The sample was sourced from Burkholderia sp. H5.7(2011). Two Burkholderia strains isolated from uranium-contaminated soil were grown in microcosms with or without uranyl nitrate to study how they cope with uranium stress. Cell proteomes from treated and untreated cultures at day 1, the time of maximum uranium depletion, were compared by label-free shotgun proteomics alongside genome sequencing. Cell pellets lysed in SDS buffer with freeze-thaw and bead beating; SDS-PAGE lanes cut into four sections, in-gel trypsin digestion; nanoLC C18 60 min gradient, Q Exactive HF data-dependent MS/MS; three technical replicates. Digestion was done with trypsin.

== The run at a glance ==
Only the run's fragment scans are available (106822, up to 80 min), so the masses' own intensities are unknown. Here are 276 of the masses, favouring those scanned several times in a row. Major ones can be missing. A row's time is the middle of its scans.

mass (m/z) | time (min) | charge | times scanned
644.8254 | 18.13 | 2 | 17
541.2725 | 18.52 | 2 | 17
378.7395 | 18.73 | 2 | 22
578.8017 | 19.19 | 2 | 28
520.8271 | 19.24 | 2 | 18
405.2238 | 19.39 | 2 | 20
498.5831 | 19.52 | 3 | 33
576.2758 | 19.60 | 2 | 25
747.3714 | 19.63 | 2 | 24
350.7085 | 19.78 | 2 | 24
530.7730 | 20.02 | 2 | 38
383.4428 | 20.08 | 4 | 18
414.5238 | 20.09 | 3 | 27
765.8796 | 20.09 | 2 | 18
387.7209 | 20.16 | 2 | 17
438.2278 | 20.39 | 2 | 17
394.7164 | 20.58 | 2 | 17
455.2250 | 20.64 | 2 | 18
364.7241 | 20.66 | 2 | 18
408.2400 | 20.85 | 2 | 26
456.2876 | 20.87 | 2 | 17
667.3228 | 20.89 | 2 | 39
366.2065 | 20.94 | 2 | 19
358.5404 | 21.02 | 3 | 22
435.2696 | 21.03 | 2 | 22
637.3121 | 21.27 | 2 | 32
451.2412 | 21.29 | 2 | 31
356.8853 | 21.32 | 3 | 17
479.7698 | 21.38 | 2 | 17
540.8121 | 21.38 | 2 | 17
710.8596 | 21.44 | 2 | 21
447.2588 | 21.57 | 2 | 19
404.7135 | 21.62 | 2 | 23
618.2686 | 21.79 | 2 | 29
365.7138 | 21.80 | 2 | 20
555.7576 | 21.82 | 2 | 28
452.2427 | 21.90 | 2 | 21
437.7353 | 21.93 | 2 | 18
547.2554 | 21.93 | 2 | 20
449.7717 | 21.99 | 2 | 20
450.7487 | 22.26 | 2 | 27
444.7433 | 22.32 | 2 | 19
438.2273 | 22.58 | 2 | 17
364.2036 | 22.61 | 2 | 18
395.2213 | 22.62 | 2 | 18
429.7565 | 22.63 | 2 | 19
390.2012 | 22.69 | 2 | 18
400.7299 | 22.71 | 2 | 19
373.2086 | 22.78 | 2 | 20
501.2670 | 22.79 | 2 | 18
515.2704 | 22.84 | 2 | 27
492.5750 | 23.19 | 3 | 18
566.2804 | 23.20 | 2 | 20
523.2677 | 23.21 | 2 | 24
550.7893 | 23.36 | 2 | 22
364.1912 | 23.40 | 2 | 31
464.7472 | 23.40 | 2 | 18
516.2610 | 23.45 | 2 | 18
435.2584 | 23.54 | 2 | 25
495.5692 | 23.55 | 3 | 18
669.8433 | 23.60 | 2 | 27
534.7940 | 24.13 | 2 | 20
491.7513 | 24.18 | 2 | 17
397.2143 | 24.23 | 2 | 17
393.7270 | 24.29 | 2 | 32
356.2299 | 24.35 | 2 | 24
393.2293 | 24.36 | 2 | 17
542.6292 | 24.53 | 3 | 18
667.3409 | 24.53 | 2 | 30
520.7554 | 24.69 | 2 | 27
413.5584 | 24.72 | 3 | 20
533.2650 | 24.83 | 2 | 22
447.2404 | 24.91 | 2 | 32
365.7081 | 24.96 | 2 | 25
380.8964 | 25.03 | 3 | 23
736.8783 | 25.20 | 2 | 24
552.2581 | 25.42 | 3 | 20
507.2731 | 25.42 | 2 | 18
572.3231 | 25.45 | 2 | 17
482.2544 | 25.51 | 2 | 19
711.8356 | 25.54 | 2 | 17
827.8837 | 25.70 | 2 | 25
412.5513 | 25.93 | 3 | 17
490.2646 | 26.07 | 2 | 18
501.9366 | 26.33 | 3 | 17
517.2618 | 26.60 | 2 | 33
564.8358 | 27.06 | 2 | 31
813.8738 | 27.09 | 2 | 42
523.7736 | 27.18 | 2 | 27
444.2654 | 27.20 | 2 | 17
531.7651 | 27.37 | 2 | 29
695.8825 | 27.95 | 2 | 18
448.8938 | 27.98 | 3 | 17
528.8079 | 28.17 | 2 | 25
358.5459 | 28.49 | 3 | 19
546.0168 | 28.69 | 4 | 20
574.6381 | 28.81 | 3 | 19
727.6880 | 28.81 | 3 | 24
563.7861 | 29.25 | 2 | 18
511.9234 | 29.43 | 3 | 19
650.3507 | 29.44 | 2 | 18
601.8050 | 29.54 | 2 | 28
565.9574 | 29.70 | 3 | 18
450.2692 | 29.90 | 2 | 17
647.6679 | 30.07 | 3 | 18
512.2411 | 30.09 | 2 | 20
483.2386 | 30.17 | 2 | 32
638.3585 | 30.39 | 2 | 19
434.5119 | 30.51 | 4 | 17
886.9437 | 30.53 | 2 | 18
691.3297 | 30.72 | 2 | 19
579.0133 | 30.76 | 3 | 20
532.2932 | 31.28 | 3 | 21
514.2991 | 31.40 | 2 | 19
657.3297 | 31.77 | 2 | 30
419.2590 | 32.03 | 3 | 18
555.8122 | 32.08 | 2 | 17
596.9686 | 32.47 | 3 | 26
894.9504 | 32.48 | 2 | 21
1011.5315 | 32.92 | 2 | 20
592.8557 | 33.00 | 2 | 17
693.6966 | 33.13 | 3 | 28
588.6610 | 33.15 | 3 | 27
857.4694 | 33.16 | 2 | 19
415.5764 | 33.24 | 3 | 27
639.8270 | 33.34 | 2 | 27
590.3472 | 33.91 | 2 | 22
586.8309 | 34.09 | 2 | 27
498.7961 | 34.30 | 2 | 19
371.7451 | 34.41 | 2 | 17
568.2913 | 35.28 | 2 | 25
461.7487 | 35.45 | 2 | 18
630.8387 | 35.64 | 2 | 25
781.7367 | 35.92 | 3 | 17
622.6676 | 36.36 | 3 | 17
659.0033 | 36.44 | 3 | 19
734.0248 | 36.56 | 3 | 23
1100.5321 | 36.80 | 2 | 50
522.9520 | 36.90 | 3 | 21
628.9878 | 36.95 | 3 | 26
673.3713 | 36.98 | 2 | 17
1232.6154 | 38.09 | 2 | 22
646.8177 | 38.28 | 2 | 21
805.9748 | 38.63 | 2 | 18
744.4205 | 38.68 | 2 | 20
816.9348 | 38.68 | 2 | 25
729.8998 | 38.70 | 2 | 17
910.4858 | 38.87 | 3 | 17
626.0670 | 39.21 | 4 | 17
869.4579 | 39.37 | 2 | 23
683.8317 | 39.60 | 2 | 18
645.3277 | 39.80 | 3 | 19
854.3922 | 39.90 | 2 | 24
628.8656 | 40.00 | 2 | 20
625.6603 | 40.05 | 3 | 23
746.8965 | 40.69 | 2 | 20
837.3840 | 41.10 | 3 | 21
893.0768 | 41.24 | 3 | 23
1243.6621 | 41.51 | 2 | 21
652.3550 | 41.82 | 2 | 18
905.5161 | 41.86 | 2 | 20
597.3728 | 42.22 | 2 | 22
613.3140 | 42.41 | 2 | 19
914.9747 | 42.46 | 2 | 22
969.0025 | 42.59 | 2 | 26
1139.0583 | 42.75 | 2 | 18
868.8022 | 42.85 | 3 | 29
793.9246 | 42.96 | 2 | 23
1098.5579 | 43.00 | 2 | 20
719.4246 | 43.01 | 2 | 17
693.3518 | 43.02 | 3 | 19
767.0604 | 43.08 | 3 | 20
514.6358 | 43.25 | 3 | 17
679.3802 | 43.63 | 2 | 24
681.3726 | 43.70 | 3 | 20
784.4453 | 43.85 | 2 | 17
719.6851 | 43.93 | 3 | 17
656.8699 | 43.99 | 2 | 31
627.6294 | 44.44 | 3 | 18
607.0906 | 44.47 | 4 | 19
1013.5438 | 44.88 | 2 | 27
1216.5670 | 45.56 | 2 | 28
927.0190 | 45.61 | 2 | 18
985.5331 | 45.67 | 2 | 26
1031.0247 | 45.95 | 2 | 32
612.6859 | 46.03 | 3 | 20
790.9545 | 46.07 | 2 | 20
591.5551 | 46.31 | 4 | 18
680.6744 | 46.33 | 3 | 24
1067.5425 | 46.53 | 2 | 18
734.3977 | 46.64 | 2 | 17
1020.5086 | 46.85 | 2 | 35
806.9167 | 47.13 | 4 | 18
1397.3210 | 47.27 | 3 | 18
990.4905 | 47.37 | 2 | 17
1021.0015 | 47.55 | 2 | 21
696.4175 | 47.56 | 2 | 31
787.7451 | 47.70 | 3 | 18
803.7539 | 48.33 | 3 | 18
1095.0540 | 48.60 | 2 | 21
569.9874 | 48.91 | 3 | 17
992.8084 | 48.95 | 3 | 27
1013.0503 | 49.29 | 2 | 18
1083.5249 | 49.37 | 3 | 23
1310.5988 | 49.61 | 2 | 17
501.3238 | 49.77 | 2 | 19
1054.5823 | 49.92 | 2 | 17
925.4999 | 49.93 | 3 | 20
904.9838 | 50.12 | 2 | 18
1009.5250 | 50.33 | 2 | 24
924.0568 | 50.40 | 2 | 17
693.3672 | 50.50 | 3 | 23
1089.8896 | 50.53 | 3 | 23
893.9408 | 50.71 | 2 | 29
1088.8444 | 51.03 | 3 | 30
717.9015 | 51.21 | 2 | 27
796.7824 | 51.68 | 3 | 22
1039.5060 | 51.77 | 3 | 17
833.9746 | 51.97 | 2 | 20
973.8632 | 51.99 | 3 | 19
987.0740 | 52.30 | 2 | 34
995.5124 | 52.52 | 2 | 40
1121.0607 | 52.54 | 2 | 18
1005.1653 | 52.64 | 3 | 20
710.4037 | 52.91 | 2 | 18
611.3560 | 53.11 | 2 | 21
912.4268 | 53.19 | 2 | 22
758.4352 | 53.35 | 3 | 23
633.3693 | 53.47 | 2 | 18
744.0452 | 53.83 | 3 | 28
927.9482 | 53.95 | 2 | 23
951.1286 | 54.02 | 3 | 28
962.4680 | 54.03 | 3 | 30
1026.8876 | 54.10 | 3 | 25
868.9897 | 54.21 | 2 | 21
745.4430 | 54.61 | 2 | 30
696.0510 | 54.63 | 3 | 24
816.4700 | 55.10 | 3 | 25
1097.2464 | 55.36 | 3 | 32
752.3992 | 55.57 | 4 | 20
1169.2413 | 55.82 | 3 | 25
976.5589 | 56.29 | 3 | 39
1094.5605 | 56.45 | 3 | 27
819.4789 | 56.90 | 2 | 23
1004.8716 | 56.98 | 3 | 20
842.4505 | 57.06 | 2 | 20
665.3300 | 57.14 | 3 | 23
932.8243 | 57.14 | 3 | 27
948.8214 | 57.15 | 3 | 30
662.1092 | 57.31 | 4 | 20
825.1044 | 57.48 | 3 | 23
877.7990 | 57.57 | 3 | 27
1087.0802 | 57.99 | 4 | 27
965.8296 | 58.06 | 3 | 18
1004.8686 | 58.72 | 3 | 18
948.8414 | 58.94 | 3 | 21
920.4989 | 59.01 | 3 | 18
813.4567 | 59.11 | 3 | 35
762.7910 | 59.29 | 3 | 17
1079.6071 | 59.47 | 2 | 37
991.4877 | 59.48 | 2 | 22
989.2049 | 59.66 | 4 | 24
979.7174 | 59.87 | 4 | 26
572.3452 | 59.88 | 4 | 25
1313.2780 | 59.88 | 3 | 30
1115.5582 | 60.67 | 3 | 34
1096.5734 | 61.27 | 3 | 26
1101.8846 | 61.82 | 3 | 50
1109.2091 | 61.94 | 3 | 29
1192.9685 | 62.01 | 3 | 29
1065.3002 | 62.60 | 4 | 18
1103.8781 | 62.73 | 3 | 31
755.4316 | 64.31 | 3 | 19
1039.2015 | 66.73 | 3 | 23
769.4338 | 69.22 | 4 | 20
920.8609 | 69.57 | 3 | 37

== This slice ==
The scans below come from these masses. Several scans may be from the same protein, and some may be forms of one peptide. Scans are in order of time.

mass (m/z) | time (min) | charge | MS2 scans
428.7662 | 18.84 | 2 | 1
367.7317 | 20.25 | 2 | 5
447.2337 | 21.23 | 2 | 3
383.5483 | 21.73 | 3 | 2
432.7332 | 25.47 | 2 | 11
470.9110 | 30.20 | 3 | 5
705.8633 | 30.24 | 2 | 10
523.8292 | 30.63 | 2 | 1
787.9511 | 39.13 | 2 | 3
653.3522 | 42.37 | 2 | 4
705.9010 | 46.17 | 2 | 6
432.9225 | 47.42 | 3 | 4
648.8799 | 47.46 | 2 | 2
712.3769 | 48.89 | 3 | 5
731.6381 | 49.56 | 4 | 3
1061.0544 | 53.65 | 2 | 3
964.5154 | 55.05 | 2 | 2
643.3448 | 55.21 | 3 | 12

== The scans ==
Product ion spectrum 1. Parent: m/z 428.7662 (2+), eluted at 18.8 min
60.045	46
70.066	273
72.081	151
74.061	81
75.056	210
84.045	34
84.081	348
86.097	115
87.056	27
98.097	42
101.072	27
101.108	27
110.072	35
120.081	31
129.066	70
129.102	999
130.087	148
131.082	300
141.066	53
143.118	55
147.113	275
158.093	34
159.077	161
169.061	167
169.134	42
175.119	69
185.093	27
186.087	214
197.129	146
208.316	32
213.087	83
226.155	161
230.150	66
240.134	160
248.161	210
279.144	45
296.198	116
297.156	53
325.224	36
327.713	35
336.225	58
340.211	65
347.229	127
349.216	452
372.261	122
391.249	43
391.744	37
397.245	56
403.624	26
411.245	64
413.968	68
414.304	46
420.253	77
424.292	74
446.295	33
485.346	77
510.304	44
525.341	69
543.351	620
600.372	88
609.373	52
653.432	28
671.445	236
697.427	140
First choice: GQKPVVTK [0.99]
Source protein: Large ribosomal subunit protein uL5 (rplE, A0A118N580, Burkholderia ubonensis)
Ion assignments: y1-H2O 129.10, y5 543.35, immonium K-NH3 84.08, y1 147.11, immonium P 70.07, y6 671.45, b2 186.09, y2 248.16, b2-NH3 169.06, immonium V 72.08, y1-NH3 130.09, y3 347.23, PVV internal 296.20, immonium T 74.06, precursor-NH3++ 420.25, KPVV internal 424.29, y5-H2O 525.34, y2-H2O 230.15, y6++ 336.23, PVVT internal 397.25, b3-NH3 297.16, b6 609.37, b5 510.30, y7-H2O++ 391.25, y7-NH3++ 391.74, KPV internal 325.22, y6-NH3++ 327.71, a2 158.09, immonium Q-NH3 84.05, y4 446.30, y6-H2O 653.43, immonium K 101.11, immonium Q 101.07

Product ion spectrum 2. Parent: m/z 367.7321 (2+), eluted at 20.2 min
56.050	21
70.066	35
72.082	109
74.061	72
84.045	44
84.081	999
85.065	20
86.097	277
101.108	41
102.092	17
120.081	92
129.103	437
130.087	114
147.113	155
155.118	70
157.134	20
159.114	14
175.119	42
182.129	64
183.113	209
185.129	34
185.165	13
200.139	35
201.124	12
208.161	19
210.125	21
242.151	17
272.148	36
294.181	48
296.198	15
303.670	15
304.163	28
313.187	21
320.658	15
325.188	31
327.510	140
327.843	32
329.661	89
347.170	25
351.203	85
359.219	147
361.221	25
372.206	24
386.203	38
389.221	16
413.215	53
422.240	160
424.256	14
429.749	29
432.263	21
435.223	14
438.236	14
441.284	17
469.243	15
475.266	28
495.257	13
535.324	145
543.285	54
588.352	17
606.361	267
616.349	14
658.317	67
First choice: KAIAGFK [0.99]
Source protein: Large ribosomal subunit protein uL5 (rplE, A0A118N580, Burkholderia ubonensis)
Ion assignments: immonium K-NH3 84.08, y1-H2O 129.10, immonium L/I 86.10, y6 606.36, b2-NH3 183.11, y4 422.24, y1 147.11, precursor-NH3++ 359.22, y5 535.32, y1-NH3 130.09, immonium F 120.08, y3 351.20, b2-H2O 182.13, y2 294.18, a1 101.11, b2 200.14, AIAG internal 313.19, IAG internal 242.15, b5 441.28, b6 588.35, IAGF internal 389.22, b3-NH3 296.20, b5-NH3 424.26

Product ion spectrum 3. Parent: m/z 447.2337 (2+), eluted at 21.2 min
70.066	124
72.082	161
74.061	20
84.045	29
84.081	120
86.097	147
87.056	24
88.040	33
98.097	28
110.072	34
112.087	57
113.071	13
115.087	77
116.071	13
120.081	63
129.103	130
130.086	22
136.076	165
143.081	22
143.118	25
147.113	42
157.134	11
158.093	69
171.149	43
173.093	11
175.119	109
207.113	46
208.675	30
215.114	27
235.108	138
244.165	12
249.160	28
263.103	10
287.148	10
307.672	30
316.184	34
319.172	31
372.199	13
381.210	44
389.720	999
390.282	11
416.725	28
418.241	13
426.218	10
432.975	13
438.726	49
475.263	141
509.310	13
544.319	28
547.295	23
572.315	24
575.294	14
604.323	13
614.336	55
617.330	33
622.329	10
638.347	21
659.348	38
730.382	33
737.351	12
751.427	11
First choice: DFRGVSGR [0.95]
Source protein: Large ribosomal subunit protein uL5 (rplE, A0A118N580, Burkholderia ubonensis)
Ion assignments: y7++ 389.72, immonium V 72.08, y5 475.26, a2 235.11, y1 175.12, y1-NH3 158.09, immonium F 120.08, immonium R-NH3 112.09, y6-NH3 614.34, y7-NH3++ 381.21, y6++ 316.18, a1 88.04, y3 319.17, y6-NH3++ 307.67, y2-NH3 215.11, a5 547.30, b5 575.29, y4 418.24, b2 263.10

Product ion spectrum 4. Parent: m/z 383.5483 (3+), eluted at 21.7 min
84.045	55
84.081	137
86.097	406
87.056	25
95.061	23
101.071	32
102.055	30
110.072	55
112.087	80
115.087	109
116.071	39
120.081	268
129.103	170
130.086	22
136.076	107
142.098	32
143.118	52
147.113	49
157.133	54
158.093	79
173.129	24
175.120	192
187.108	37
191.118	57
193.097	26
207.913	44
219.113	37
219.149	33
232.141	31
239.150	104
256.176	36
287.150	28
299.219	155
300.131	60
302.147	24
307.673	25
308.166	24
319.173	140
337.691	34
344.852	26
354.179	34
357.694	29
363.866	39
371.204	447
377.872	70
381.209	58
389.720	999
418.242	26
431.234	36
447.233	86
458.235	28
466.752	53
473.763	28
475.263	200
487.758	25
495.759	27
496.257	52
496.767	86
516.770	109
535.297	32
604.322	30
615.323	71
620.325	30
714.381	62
Compared with scan 3, this peptide measures about 255.17 Da heavier. The peaks in common include scan 3's y1, y3, y4, y5 and y7++.
First choice: VRDFRGVSGR [0.99]
Source protein: Large ribosomal subunit protein uL5 (rplE, A0A118N580, Burkholderia ubonensis)
Ion assignments: y7++ 389.72, b3 371.20, b2-NH3++ 120.08, y5 475.26, y1 175.12, y3 319.17, y9-NH3++ 516.77, b2-NH3 239.15, y8++ 447.23, immonium R-NH3 112.09, y1-NH3 158.09, precursor-NH3+++ 377.87, y7-NH3++ 381.21, VS internal 187.11, b2 256.18, b5++ 337.69, b3-NH3 354.18, y2 232.14, y5-NH3 458.24, y4 418.24, b9++ 487.76, y6-NH3++ 307.67, y3-NH3 302.15

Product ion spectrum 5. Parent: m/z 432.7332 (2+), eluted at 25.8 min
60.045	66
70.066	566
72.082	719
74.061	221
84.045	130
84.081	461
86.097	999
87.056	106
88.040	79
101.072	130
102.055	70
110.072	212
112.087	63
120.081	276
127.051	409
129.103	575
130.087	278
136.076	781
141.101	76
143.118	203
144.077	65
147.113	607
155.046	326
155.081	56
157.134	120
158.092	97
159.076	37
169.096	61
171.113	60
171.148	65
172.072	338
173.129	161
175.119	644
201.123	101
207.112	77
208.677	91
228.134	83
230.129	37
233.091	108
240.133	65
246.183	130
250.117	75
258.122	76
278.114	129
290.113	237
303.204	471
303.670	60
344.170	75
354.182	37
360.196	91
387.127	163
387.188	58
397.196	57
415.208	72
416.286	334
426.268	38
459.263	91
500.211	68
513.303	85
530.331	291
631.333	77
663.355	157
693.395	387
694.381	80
First choice: GNYNIGVK [0.99]
Source protein: Large ribosomal subunit protein uL5 (rplE, A0A118N580, Burkholderia ubonensis)
Ion assignments: immonium L/I 86.10, immonium Y 136.08, immonium V 72.08, y1 147.11, y1-H2O 129.10, y3 303.20, immonium K-NH3 84.08, y6 693.40, b2 172.07, y4 416.29, b2-NH3 155.05, y5 530.33, y1-NH3 130.09, IG-CO internal 143.12, y2 246.18, NY internal 278.11, immonium N 87.06, y5-NH3 513.30, NI internal 228.13, NY-CO internal 250.12, a2 144.08, IG internal 171.11

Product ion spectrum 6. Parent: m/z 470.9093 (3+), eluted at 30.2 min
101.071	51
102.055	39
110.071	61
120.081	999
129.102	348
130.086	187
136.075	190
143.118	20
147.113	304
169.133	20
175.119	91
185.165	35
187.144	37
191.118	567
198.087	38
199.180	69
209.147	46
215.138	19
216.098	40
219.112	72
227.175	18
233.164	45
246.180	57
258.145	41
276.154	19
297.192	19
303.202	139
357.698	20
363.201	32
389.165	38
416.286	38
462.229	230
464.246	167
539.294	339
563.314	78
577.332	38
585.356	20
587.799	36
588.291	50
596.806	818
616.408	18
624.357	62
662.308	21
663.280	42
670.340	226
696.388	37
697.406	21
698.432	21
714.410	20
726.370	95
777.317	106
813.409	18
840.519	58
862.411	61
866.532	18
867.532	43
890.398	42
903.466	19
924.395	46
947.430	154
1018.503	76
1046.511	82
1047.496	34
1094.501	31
Compared with scan 5, the neutral mass is about 546.25 Da heavier. The peaks in common include scan 5's y1, y2, y3 and y4.
First choice: AFDGRGNYNIGVK [0.99]
Source protein: Large ribosomal subunit protein uL5 (rplE, A0A118N580, Burkholderia ubonensis)
Ion assignments: immonium F 120.08, y11++ 596.81, a2 191.12, y1-H2O 129.10, y10++ 539.29, y1 147.11, y12++ 670.34, immonium Y 136.08, y1-NH3 130.09, y3 303.20, b2 219.11, y2 246.18, y11-NH3++ 588.29, y4 416.29, y11-H2O++ 587.80

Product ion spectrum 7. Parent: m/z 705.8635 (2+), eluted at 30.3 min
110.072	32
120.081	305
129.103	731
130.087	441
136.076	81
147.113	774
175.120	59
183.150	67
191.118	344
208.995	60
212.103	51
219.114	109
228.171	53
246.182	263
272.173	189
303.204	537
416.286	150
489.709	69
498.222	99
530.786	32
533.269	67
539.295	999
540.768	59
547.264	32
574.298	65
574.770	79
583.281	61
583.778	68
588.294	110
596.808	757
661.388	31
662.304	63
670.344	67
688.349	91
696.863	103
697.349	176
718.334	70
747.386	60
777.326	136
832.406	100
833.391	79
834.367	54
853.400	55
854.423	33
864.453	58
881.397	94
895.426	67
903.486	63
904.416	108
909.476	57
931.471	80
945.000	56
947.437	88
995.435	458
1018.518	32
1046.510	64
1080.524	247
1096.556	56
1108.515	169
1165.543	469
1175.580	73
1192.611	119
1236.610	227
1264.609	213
The same neutral mass as scan 6, in a different charge state and at about the same time. The peaks in common include scan 6's b2, y1, y2, y3, y4, y10++, y11++ and y12++.
First choice: AFDGRGNYNIGVK [0.99]
Source protein: Large ribosomal subunit protein uL5 (rplE, A0A118N580, Burkholderia ubonensis)
Ion assignments: y10++ 539.30, y1 147.11, y11++ 596.81, y1-H2O 129.10, y3 303.20, b11 1165.54, b9 995.44, y1-NH3 130.09, a2 191.12, immonium F 120.08, y2 246.18, a10 1080.52, a12 1236.61, b12 1264.61, precursor-NH3++ 697.35, b10 1108.52, y4 416.29, y11 1192.61, y11-NH3++ 588.29, b2 219.11, precursor-H2O++ 696.86, b9++ 498.22, b8 881.40, immonium Y 136.08, y11-NH3 1175.58, b7 718.33, b9-NH3++ 489.71, y12++ 670.34, y8 864.45, a8 853.40, y2-H2O 228.17, y10-NH3++ 530.79, b5 547.26

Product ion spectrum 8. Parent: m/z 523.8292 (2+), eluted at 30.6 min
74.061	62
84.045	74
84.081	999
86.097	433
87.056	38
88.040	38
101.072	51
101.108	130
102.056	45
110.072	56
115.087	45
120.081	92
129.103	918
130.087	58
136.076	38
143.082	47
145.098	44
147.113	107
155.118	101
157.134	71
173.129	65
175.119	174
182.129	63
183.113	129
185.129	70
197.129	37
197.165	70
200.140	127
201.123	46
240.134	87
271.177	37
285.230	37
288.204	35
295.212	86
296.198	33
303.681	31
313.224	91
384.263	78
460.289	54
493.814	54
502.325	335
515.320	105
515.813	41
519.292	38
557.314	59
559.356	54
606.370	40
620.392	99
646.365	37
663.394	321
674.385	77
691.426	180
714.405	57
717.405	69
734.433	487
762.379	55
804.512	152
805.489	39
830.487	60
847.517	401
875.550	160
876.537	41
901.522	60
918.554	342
Against scan 2, this peptide measures about 312.19 Da heavier. Recurring here: scan 2's b2. Moved by the same mass: that scan's y2 to 606.37 (y4 here), y3 to 663.39 (y5 here), y4 to 734.43 (y6 here), y5 to 847.52 (y7 here), y6 to 918.55 (y8 here).
First choice: KAIAGFK[Carbamyl]IR [0.85]
Source protein: Large ribosomal subunit protein uL5 (rplE, A0A118N580, Burkholderia ubonensis)
Ion assignments: immonium K-NH3 84.08, y6 734.43, immonium L/I 86.10, y7 847.52, y8 918.55, y5 663.39, y1 175.12, a1 101.11, b2-NH3 183.11, b2 200.14, precursor-NH3++ 515.32, immonium F 120.08, b3 313.22, b3-H2O 295.21, b4 384.26, AI-CO internal 157.13, AI internal 185.13, y6-NH3 717.41, b2-H2O 182.13, y7-NH3 830.49, y8-NH3 901.52, y4 606.37, y2-NH3 271.18, y5-NH3 646.37, a3 285.23, y2 288.20, b3-NH3 296.20

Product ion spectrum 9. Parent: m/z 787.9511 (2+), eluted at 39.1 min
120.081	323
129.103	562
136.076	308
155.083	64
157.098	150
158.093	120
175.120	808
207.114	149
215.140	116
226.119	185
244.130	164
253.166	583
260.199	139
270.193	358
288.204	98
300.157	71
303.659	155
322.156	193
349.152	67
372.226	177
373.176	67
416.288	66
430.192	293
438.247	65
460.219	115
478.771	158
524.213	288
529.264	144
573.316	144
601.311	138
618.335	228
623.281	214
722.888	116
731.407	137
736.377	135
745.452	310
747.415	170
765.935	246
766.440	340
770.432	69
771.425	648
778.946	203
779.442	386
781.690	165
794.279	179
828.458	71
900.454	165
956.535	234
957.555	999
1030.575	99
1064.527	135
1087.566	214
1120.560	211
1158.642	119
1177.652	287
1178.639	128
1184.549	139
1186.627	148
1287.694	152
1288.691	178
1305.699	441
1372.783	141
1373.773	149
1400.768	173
First choice: IRQGYPIGAMVTLR [0.99]
Source protein: Large ribosomal subunit protein uL5 (rplE, A0A118N580, Burkholderia ubonensis)
Ion assignments: y9 957.56, y1 175.12, b2-NH3 253.17, y12 1305.70, precursor-NH3++ 779.44, b2 270.19, immonium Y 136.08, y11 1177.65, b9 956.54, b5 618.34, b10 1087.57, precursor-H2O++ 778.95, y12-NH3 1288.69, y3-NH3 372.23, b13 1400.77, y7 747.42, b9++ 478.77, b12 1287.69, b11 1186.63, a13 1372.78, b5-NH3 601.31, y13++ 731.41, y1-NH3 158.09, a11 1158.64, TL internal 215.14, y13-NH3++ 722.89, y2 288.20, b7 828.46, QGY internal 349.15, b4-NH3 438.25

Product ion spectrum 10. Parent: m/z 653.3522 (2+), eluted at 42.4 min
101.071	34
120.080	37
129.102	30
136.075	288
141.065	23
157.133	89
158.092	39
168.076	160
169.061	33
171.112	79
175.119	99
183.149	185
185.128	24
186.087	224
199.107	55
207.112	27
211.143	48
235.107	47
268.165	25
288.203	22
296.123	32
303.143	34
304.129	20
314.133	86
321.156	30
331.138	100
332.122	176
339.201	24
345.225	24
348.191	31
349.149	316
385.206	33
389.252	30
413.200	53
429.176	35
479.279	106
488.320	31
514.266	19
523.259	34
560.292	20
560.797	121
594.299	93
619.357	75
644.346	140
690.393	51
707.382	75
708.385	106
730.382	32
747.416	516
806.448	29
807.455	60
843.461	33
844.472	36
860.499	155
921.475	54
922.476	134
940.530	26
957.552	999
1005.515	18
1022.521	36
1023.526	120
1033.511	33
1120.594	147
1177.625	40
Against scan 9, the neutral mass is about 269.20 Da lighter. Shared peaks include scan 9's y1, y2, y7, y9 and y11.
First choice: QGYPIGAMVTLR [0.99]
Source protein: Large ribosomal subunit protein uL5 (rplE, A0A118N580, Burkholderia ubonensis)
Ion assignments: y9 957.55, y7 747.42, b3 349.15, immonium Y 136.08, b2 186.09, PI-CO internal 183.15, b3-NH3 332.12, b2-H2O 168.08, y8 860.50, precursor-H2O++ 644.35, y9++ 479.28, b3-H2O 331.14, y1 175.12, IG internal 171.11, y5 619.36, y6 690.39, PI internal 211.14, y11 1177.63, a2 158.09, b4-NH3 429.18, a1 101.07, b2-NH3 169.06, y4 488.32, a3 321.16, y3 389.25, y9-NH3 940.53, PIG internal 268.17, PIGA internal 339.20, y2 288.20

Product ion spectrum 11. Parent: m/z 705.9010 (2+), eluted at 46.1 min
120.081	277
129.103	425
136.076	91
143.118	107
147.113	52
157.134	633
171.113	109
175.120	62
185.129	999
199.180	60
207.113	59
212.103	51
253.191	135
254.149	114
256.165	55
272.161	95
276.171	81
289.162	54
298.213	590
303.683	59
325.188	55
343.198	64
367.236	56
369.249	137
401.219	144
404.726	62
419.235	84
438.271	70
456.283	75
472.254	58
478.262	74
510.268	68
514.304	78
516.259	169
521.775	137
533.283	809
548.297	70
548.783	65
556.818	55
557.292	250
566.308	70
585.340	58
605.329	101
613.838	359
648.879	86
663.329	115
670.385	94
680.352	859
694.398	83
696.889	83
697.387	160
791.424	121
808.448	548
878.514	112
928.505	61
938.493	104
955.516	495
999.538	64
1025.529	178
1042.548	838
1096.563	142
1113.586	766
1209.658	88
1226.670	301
First choice: ALLASFKFPFRN [0.99]
Source protein: Large ribosomal subunit protein uL5 (rplE, A0A118N580, Burkholderia ubonensis)
Ion assignments: b2 185.13, y5 680.35, y8 1042.55, y4 533.28, y9 1113.59, a2 157.13, b3 298.21, y6 808.45, y7 955.52, y10++ 613.84, y10 1226.67, immonium F 120.08, y9++ 557.29, y8-NH3 1025.53, y4-NH3 516.26, precursor-NH3++ 697.39, y9-NH3 1096.56, b4 369.25, y8++ 521.78, y6-NH3 791.42, y5-NH3 663.33, LAS-H2O internal 254.15, b8 878.51, y7-NH3 938.49, y10-NH3++ 605.33, LAS internal 272.16, y11++ 670.39, precursor-H2O++ 696.89, FK internal 276.17, b5 456.28, y7++ 478.26, FPFR internal 548.30, b5-H2O 438.27, SFKF internal 510.27, y9-NH3++ 548.78, y6++ 404.73, b6-H2O 585.34, y2 289.16

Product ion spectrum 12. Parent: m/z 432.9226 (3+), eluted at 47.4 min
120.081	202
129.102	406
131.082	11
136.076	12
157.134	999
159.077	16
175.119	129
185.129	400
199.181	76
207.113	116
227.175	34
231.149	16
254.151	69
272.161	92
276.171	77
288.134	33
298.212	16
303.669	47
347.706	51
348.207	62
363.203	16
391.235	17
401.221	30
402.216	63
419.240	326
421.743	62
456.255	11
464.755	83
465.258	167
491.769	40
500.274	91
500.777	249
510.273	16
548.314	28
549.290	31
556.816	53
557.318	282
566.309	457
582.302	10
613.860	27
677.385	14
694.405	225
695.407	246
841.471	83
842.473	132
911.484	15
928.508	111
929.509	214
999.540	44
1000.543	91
Compared with scan 11, the neutral mass is about 114.04 Da lighter. Recurring here: scan 11's b2 and b3. Moved by the same mass, divided by the ion's charge: scan 11's y2 to 175.12 (y1 here), y4 to 419.24 (y3 here), y5 to 566.31 (y4 here), y6 to 694.41 (y5 here), y6++ to 347.71 (y5++ here).
First choice: ALLASFKFPFR [0.99]
Source protein: Large ribosomal subunit protein uL5 (rplE, A0A118N580, Burkholderia ubonensis)
Ion assignments: a2 157.13, y4 566.31, b2 185.13, y3 419.24, y5 694.41, immonium F 120.08, y1 175.12, y7 928.51, LAS internal 272.16, y8++ 500.27, y7++ 464.76, y6 841.47, FK internal 276.17, LL-CO internal 199.18, LAS-H2O internal 254.15, y3-NH3 402.22, y9++ 556.82, y5++ 347.71, y8 999.54, LL internal 227.18, SFKF internal 510.27, SFK internal 363.20, b3 298.21, AS internal 159.08, y7-NH3 911.48, AS-CO internal 131.08

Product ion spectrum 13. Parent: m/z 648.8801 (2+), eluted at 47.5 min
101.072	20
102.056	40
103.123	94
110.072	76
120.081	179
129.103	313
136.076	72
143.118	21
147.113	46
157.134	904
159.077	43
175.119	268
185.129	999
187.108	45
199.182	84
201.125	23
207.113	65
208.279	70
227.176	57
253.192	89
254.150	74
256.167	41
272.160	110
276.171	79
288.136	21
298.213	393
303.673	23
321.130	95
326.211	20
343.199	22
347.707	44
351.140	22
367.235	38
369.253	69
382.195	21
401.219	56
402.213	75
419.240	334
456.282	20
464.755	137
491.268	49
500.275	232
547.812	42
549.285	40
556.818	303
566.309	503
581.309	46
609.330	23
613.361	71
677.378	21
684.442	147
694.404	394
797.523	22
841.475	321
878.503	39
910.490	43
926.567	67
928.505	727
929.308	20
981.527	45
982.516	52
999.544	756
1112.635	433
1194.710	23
The same neutral mass as scan 12, at another charge and at about the same time. Shared peaks include scan 12's y5, y5++, y6, y7, y7++, y8, y8++ and y9++.
First choice: ALLASFKFPFR [0.99]
Source protein: Large ribosomal subunit protein uL5 (rplE, A0A118N580, Burkholderia ubonensis)
Ion assignments: b2 185.13, a2 157.13, y8 999.54, y7 928.51, y4 566.31, y9 1112.64, y5 694.40, b3 298.21, y3 419.24, y6 841.48, y9++ 556.82, y1 175.12, y8++ 500.28, immonium F 120.08, y7++ 464.76, LL-CO internal 199.18, FK internal 276.17, y3-NH3 402.21, y10++ 613.36, b4 369.25, LL internal 227.18, y8-NH3 982.52, y8-H2O++ 491.27, y8-H2O 981.53, y5++ 347.71, AS internal 159.08, y7-H2O 910.49, y9-H2O++ 547.81, y4-NH3 549.29, y5-NH3 677.38, b5 456.28
Likely interfering peptide: AISVELPTVLVR [z=2] - b3 272.16, y6 684.44, y7 797.52, y8 926.57

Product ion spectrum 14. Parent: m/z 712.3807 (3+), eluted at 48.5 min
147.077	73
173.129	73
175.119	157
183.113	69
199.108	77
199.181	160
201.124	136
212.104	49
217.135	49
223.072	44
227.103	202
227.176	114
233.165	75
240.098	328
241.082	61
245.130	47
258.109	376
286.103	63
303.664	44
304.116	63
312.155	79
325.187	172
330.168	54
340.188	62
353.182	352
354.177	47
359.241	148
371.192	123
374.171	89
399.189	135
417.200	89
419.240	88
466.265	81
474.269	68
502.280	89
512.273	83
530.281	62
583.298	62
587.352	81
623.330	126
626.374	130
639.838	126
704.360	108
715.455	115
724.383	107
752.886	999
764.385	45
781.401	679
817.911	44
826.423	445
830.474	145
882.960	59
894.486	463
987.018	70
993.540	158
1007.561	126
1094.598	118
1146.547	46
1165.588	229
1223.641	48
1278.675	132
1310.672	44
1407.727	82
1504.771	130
First choice: EQIIFPEID[Carbamidomethyl]YDKIDALR [0.90]
Source protein: Large ribosomal subunit protein uL5 (rplE, A0A118N580, Burkholderia ubonensis)
Ion assignments: y12++ 752.89, y13++ 826.42, b2 258.11, b3-H2O 353.18, b2-H2O 240.10, y9 1165.59, PE internal 227.10, II-CO internal 199.18, y8 993.54, y1 175.12, y3 359.24, y7 830.47, y10 1278.68, y12 1504.77, y10++ 639.84, b3 371.19, y6 715.46, II internal 227.18, y11++ 704.36, FPE internal 374.17, y11 1407.73, b4-H2O 466.27, y5 587.35, PE-CO internal 199.11, y4 474.27, PEI internal 340.19, y9++ 583.30, b2-NH3 241.08, y14++ 882.96, FP-CO internal 217.14, FP internal 245.13, y13-NH3++ 817.91

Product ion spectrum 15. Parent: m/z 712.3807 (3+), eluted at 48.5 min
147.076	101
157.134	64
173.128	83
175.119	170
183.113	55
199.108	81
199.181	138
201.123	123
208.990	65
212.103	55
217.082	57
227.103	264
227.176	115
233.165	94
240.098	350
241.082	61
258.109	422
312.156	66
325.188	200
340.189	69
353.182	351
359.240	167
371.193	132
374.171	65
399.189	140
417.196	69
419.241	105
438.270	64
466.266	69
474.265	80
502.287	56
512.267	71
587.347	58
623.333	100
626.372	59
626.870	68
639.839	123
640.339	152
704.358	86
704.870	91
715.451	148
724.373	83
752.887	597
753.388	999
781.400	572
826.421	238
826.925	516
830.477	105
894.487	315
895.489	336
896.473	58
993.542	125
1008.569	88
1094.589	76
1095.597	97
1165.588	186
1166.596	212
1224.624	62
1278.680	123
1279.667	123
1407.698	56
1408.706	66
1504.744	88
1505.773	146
Same precursor as scan 14 and at about the same time. Recurring here: scan 14's y9, y10, y10++, y11, y11++, y12, y12++ and y13++.
First choice: EQIIFPEID[Carbamidomethyl]YDKIDALR [0.90]
Source protein: Large ribosomal subunit protein uL5 (rplE, A0A118N580, Burkholderia ubonensis)
Ion assignments: y12++ 13C 753.39, y12++ 752.89, b2 258.11, b3-H2O 353.18, b2-H2O 240.10, y13++ 826.42, y9 13C 1166.60, y9 1165.59, y1 175.12, y3 359.24, y10++ 13C 640.34, y6 715.45, b3 371.19, y8 993.54, y10++ 639.84, y10 1278.68, y7 830.48, y12 1504.74, y11++ 704.36, y4 474.27, PEI internal 340.19, b4-H2O 466.27, y11 13C 1408.71, FPE internal 374.17, b2-NH3 241.08, y5 587.35, y11 1407.70

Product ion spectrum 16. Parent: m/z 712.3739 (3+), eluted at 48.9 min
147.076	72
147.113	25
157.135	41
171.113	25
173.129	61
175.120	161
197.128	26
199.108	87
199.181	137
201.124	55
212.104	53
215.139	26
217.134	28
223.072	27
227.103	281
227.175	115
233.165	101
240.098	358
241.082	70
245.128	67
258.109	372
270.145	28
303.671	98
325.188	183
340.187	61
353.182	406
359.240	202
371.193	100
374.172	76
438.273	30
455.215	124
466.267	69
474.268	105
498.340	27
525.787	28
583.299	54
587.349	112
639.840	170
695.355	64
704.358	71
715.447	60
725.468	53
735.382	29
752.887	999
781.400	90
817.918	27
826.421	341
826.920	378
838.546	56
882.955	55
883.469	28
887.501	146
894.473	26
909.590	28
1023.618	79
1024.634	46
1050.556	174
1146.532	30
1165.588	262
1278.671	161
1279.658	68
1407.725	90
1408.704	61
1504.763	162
The same precursor as scan 14 and at about the same time. A modification may sit on another residue here, which would move the fragments between the two sites. Recurring here: scan 14's y10, y10++, y11, y11++, y12, y12++, y13++ and y14++.
First choice: EQIIFPEIDYD[Carbamidomethyl]KIDALR [0.90]
Source protein: Large ribosomal subunit protein uL5 (rplE, A0A118N580, Burkholderia ubonensis)
Ion assignments: y12++ 752.89, b3-H2O 353.18, y13++ 13C 826.92, b2 258.11, b2-H2O 240.10, y13++ 826.42, PE internal 227.10, y9 1165.59, y3 359.24, y8 1050.56, y10++ 639.84, y12 1504.76, y1 175.12, y10 1278.67, y7 887.50, II-CO internal 199.18, PEID internal 455.22, II internal 227.18, y5 587.35, y4 474.27, b3 371.19, y11 1407.73, PE-CO internal 199.11, FPE internal 374.17, y11++ 704.36, b2-NH3 241.08, b4-H2O 466.27, FP internal 245.13, y11-H2O++ 695.36, PEI internal 340.19, y6 715.45, y14++ 882.96, y9++ 583.30, FP-CO internal 217.13, y8++ 525.79, y13-NH3++ 817.92

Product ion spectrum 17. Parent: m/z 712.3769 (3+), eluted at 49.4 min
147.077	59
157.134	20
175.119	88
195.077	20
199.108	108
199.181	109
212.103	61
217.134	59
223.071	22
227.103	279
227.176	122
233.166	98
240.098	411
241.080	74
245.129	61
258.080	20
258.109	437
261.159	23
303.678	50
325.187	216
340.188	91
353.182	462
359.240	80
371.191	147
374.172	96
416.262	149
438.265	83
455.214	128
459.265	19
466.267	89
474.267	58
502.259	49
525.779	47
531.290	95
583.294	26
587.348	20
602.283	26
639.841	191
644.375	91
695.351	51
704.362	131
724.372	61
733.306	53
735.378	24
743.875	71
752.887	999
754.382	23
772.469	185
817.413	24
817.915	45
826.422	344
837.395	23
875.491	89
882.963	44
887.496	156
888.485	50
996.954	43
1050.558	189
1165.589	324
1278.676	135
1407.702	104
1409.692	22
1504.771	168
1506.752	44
Same precursor as scan 16. A modification may sit on another residue here, which would move the fragments between the two sites. Shared peaks include that scan's y10, y10++, y11, y11++, y12, y12++, y13++ and y14++.
First choice: EQIIFPEIDYDKID[Carbamidomethyl]ALR [0.65]
Source protein: Large ribosomal subunit protein uL5 (rplE, A0A118N580, Burkholderia ubonensis), if the peptide is right
Ion assignments: y12++ 752.89, b3-H2O 353.18, b2 258.11, b2-H2O 240.10, y13++ 826.42, y9 1165.59, PE internal 227.10, y10++ 639.84, y8 1050.56, y6 772.47, y12 1504.77, y7 887.50, b3 371.19, y10 1278.68, y11++ 704.36, PEID internal 455.21, II internal 227.18, II-CO internal 199.18, PE-CO internal 199.11, y11 1407.70, IF-CO internal 233.17, FPE internal 374.17, y4 531.29, PEI internal 340.19, y5 644.38, b4-H2O 466.27, y1 175.12, y3 359.24, b2-NH3 241.08, y12-H2O++ 743.88, FP internal 245.13, FP-CO internal 217.13, PEIDYD internal 733.31, y11-H2O++ 695.35, y8++ 525.78, y13-NH3++ 817.92, y14++ 882.96, y9++ 583.29, y13-H2O++ 817.41, IF internal 261.16

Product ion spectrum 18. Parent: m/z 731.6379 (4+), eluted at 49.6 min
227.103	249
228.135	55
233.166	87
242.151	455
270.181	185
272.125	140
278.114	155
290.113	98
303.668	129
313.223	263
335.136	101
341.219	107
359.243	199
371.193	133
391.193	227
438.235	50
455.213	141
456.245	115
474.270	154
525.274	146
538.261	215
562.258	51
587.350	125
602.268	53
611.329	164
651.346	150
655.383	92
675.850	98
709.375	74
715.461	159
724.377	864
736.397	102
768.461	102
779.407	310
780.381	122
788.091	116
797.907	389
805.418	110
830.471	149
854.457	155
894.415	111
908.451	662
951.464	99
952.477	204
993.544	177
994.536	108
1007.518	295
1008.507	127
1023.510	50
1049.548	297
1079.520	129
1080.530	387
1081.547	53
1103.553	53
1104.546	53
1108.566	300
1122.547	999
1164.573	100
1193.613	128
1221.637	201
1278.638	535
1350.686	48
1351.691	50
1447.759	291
Compared with scan 14, the neutral mass is about 788.40 Da heavier. Recurring here: scan 14's y3, y4, y5, y7 and y8.
First choice: GNYNIGVKEQIIFPEIDYDKIDALR [0.99]
Source protein: Large ribosomal subunit protein uL5 (rplE, A0A118N580, Burkholderia ubonensis)
Ion assignments: y12++ 724.38, y13++ 797.91, y9 1108.57, y12 1447.76, y10 1221.64, y3 359.24, IGV internal 270.18, y8 993.54, y10++ 611.33, y14++ 854.46, y4 474.27, y7 830.47, PEID internal 455.21, EQI internal 371.19, y5 587.35, y20+++ 788.09, b3 335.14, y11++ 675.85, b6-NH3 602.27, b10 13C 1104.55, b10 1103.55, b5 562.26, y11 13C 1351.69, y11 1350.69

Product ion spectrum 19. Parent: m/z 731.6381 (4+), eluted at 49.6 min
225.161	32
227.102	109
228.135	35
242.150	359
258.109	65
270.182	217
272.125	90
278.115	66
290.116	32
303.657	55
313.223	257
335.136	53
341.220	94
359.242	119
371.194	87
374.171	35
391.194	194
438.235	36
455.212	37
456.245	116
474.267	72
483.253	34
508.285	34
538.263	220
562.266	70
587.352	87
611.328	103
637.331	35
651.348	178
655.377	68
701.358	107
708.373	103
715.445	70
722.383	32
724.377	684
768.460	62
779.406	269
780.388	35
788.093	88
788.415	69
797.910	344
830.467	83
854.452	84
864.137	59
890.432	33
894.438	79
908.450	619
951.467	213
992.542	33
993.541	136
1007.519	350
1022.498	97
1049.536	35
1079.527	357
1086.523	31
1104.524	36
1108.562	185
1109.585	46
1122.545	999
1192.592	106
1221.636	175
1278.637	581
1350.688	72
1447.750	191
The same precursor as scan 18 and at about the same time. The peaks in common include scan 18's y10, y10++, y11, y12, y12++, y13++, y14++ and y20+++.
First choice: GNYNIGVKEQIIFPEIDYDKIDALR [0.99]
Source protein: Large ribosomal subunit protein uL5 (rplE, A0A118N580, Burkholderia ubonensis)
Ion assignments: y12++ 724.38, y13++ 797.91, IGV internal 270.18, y12 1447.75, y9 1108.56, y10 1221.64, y8 993.54, y3 359.24, y10++ 611.33, y20+++ 788.09, y5 587.35, EQI internal 371.19, y14++ 854.45, y7 830.47, y11 1350.69, y4 474.27, y6 715.45, b5 562.27, b3 335.14, PEID internal 455.21, FPE internal 374.17, y12+++ 483.25, b10-NH3 1086.52

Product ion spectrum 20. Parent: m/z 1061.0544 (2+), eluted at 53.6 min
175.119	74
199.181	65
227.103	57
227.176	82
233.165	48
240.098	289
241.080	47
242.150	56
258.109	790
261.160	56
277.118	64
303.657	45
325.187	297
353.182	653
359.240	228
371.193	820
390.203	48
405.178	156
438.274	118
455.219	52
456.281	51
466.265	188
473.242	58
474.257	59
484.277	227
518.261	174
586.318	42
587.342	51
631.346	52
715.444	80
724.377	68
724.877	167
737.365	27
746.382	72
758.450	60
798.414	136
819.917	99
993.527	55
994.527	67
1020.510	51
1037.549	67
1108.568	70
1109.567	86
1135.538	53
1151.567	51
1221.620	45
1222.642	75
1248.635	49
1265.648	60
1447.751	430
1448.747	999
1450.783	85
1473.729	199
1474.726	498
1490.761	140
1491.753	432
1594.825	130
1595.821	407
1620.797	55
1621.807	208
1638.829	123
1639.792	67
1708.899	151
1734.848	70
First choice: no reliable match

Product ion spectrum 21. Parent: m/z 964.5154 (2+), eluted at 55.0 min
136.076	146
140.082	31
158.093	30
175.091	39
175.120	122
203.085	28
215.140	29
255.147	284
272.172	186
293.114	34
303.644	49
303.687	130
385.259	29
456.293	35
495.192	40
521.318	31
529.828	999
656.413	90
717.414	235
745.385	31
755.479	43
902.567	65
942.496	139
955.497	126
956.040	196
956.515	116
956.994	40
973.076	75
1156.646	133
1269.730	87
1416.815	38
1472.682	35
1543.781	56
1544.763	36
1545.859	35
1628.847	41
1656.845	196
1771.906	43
First choice: AMYEFLDRFVTVALPR [0.99]
Source protein: Large ribosomal subunit protein uL5 (rplE, A0A118N580, Burkholderia ubonensis)
Ion assignments: y9++ 529.83, y2-NH3 255.15, y12++ 717.41, b14 1656.85, y2 272.17, immonium Y 136.08, y10-NH3 1156.65, precursor-H2O++ 955.50, y1 175.12, y6 656.41, y11-NH3 1269.73, b13 1543.78, y7 755.48, a14 1628.85, b4 495.19, a2 175.09, y12-NH3 1416.82, y13-NH3 1545.86, y4 456.29, YE internal 293.11, y9-NH3++ 521.32, y1-NH3 158.09, y3 385.26, b2 203.09

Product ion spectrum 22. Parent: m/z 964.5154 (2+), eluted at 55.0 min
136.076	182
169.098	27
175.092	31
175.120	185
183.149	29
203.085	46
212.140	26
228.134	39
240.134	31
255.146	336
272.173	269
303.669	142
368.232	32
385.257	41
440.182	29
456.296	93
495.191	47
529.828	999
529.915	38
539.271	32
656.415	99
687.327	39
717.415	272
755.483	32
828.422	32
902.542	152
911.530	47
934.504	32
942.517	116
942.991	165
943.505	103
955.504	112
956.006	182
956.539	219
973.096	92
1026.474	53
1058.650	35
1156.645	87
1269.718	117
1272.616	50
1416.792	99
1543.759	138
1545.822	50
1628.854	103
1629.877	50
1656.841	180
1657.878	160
The same precursor as scan 21 and at about the same time. Shared peaks include scan 21's y1, y2, y3, y4, y6, y7, y9++ and y12++.
First choice: AMYEFLDRFVTVALPR [0.99]
Source protein: Large ribosomal subunit protein uL5 (rplE, A0A118N580, Burkholderia ubonensis)
Ion assignments: y9++ 529.83, y2-NH3 255.15, y12++ 717.42, y2 272.17, y1 175.12, precursor-NH3++ 956.01, immonium Y 136.08, b14 1656.84, y8 902.54, b13 1543.76, y11-NH3 1269.72, precursor-H2O++ 955.50, a14 1628.85, y6 656.42, y12-NH3 1416.79, y4 456.30, y10-NH3 1156.65, b8 1026.47, y13-NH3 1545.82, b10 1272.62, b4 495.19, b2 203.09, y3 385.26, b11++ 687.33, y9 1058.65, y3-NH3 368.23, y7 755.48, a2 175.09, YEF internal 440.18

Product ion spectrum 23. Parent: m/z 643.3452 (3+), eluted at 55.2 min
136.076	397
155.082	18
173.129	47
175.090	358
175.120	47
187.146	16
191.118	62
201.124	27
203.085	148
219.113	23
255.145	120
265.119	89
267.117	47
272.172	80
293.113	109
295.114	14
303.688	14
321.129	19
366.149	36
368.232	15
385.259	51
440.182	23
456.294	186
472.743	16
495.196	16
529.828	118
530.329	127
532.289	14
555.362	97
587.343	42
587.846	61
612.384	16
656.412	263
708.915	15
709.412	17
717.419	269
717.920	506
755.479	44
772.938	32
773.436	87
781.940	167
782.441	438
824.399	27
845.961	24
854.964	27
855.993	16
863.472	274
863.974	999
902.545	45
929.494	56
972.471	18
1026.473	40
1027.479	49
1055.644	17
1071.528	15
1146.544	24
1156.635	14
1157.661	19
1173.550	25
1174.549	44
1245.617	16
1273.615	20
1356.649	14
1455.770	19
The same neutral mass as scan 21, at another charge and at about the same time. Recurring here: scan 21's y1, y2, y3, y4, y6, y7, y9++ and y12++.
First choice: AMYEFLDRFVTVALPR [0.99]
Source protein: Large ribosomal subunit protein uL5 (rplE, A0A118N580, Burkholderia ubonensis)
Ion assignments: immonium Y 136.08, a2 175.09, y14++ 863.47, y12++ 717.42, y6 656.41, y4 456.29, y13++ 781.94, b2 203.09, y9++ 13C 530.33, y2-NH3 255.15, y9++ 529.83, YE internal 293.11, y5 555.36, YE-CO internal 265.12, y2 272.17, y10++ 13C 587.85, y3 385.26, b8 13C 1027.48, VT-CO internal 173.13, y1 175.12, MY-CO internal 267.12, y8 902.55, y7 755.48, y10++ 587.34, b8 1026.47, b3 366.15, y13-H2O++ 772.94, VT internal 201.12, y14-NH3++ 854.96, b9 1173.55, YEF internal 440.18, b4 495.20, y3-NH3 368.23, FLDR internal 532.29, MY internal 295.11

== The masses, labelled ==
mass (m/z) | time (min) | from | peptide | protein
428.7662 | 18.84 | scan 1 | GQKPVVTK | rplE
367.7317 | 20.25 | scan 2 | KAIAGFK | rplE
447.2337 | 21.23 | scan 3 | DFRGVSGR | rplE
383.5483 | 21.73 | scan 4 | VRDFRGVSGR | rplE
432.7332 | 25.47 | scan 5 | GNYNIGVK | rplE
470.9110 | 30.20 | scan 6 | AFDGRGNYNIGVK | rplE
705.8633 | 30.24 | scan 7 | AFDGRGNYNIGVK | rplE
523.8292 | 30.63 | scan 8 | KAIAGFK[Carbamyl]IR | rplE
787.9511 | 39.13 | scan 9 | IRQGYPIGAMVTLR | rplE
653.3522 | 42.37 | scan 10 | QGYPIGAMVTLR | rplE
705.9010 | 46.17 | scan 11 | ALLASFKFPFRN | rplE
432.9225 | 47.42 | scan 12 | ALLASFKFPFR | rplE
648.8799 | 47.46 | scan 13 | ALLASFKFPFR | rplE
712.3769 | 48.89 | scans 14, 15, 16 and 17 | EQIIFPEID[Carbamidomethyl]YDKIDALR | rplE
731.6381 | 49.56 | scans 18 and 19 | GNYNIGVKEQIIFPEIDYDKIDALR | rplE
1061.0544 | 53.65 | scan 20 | unknown | -
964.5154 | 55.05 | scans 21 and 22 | AMYEFLDRFVTVALPR | rplE
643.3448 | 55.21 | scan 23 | AMYEFLDRFVTVALPR | rplE

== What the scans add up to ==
- Scans 1, 2, 3, 4, 5, 6, 7, 8, 9, 10, 11, 12, 13, 14, 15, 16, 18, 19, 21, 22 and 23: 14 peptides of Large ribosomal subunit protein uL5 (rplE, A0A118N580, Burkholderia ubonensis). These scans cover residues 62-69, 72-92, 95-150 and 168-179 of its 179 residues. Scan 17 may belong here too.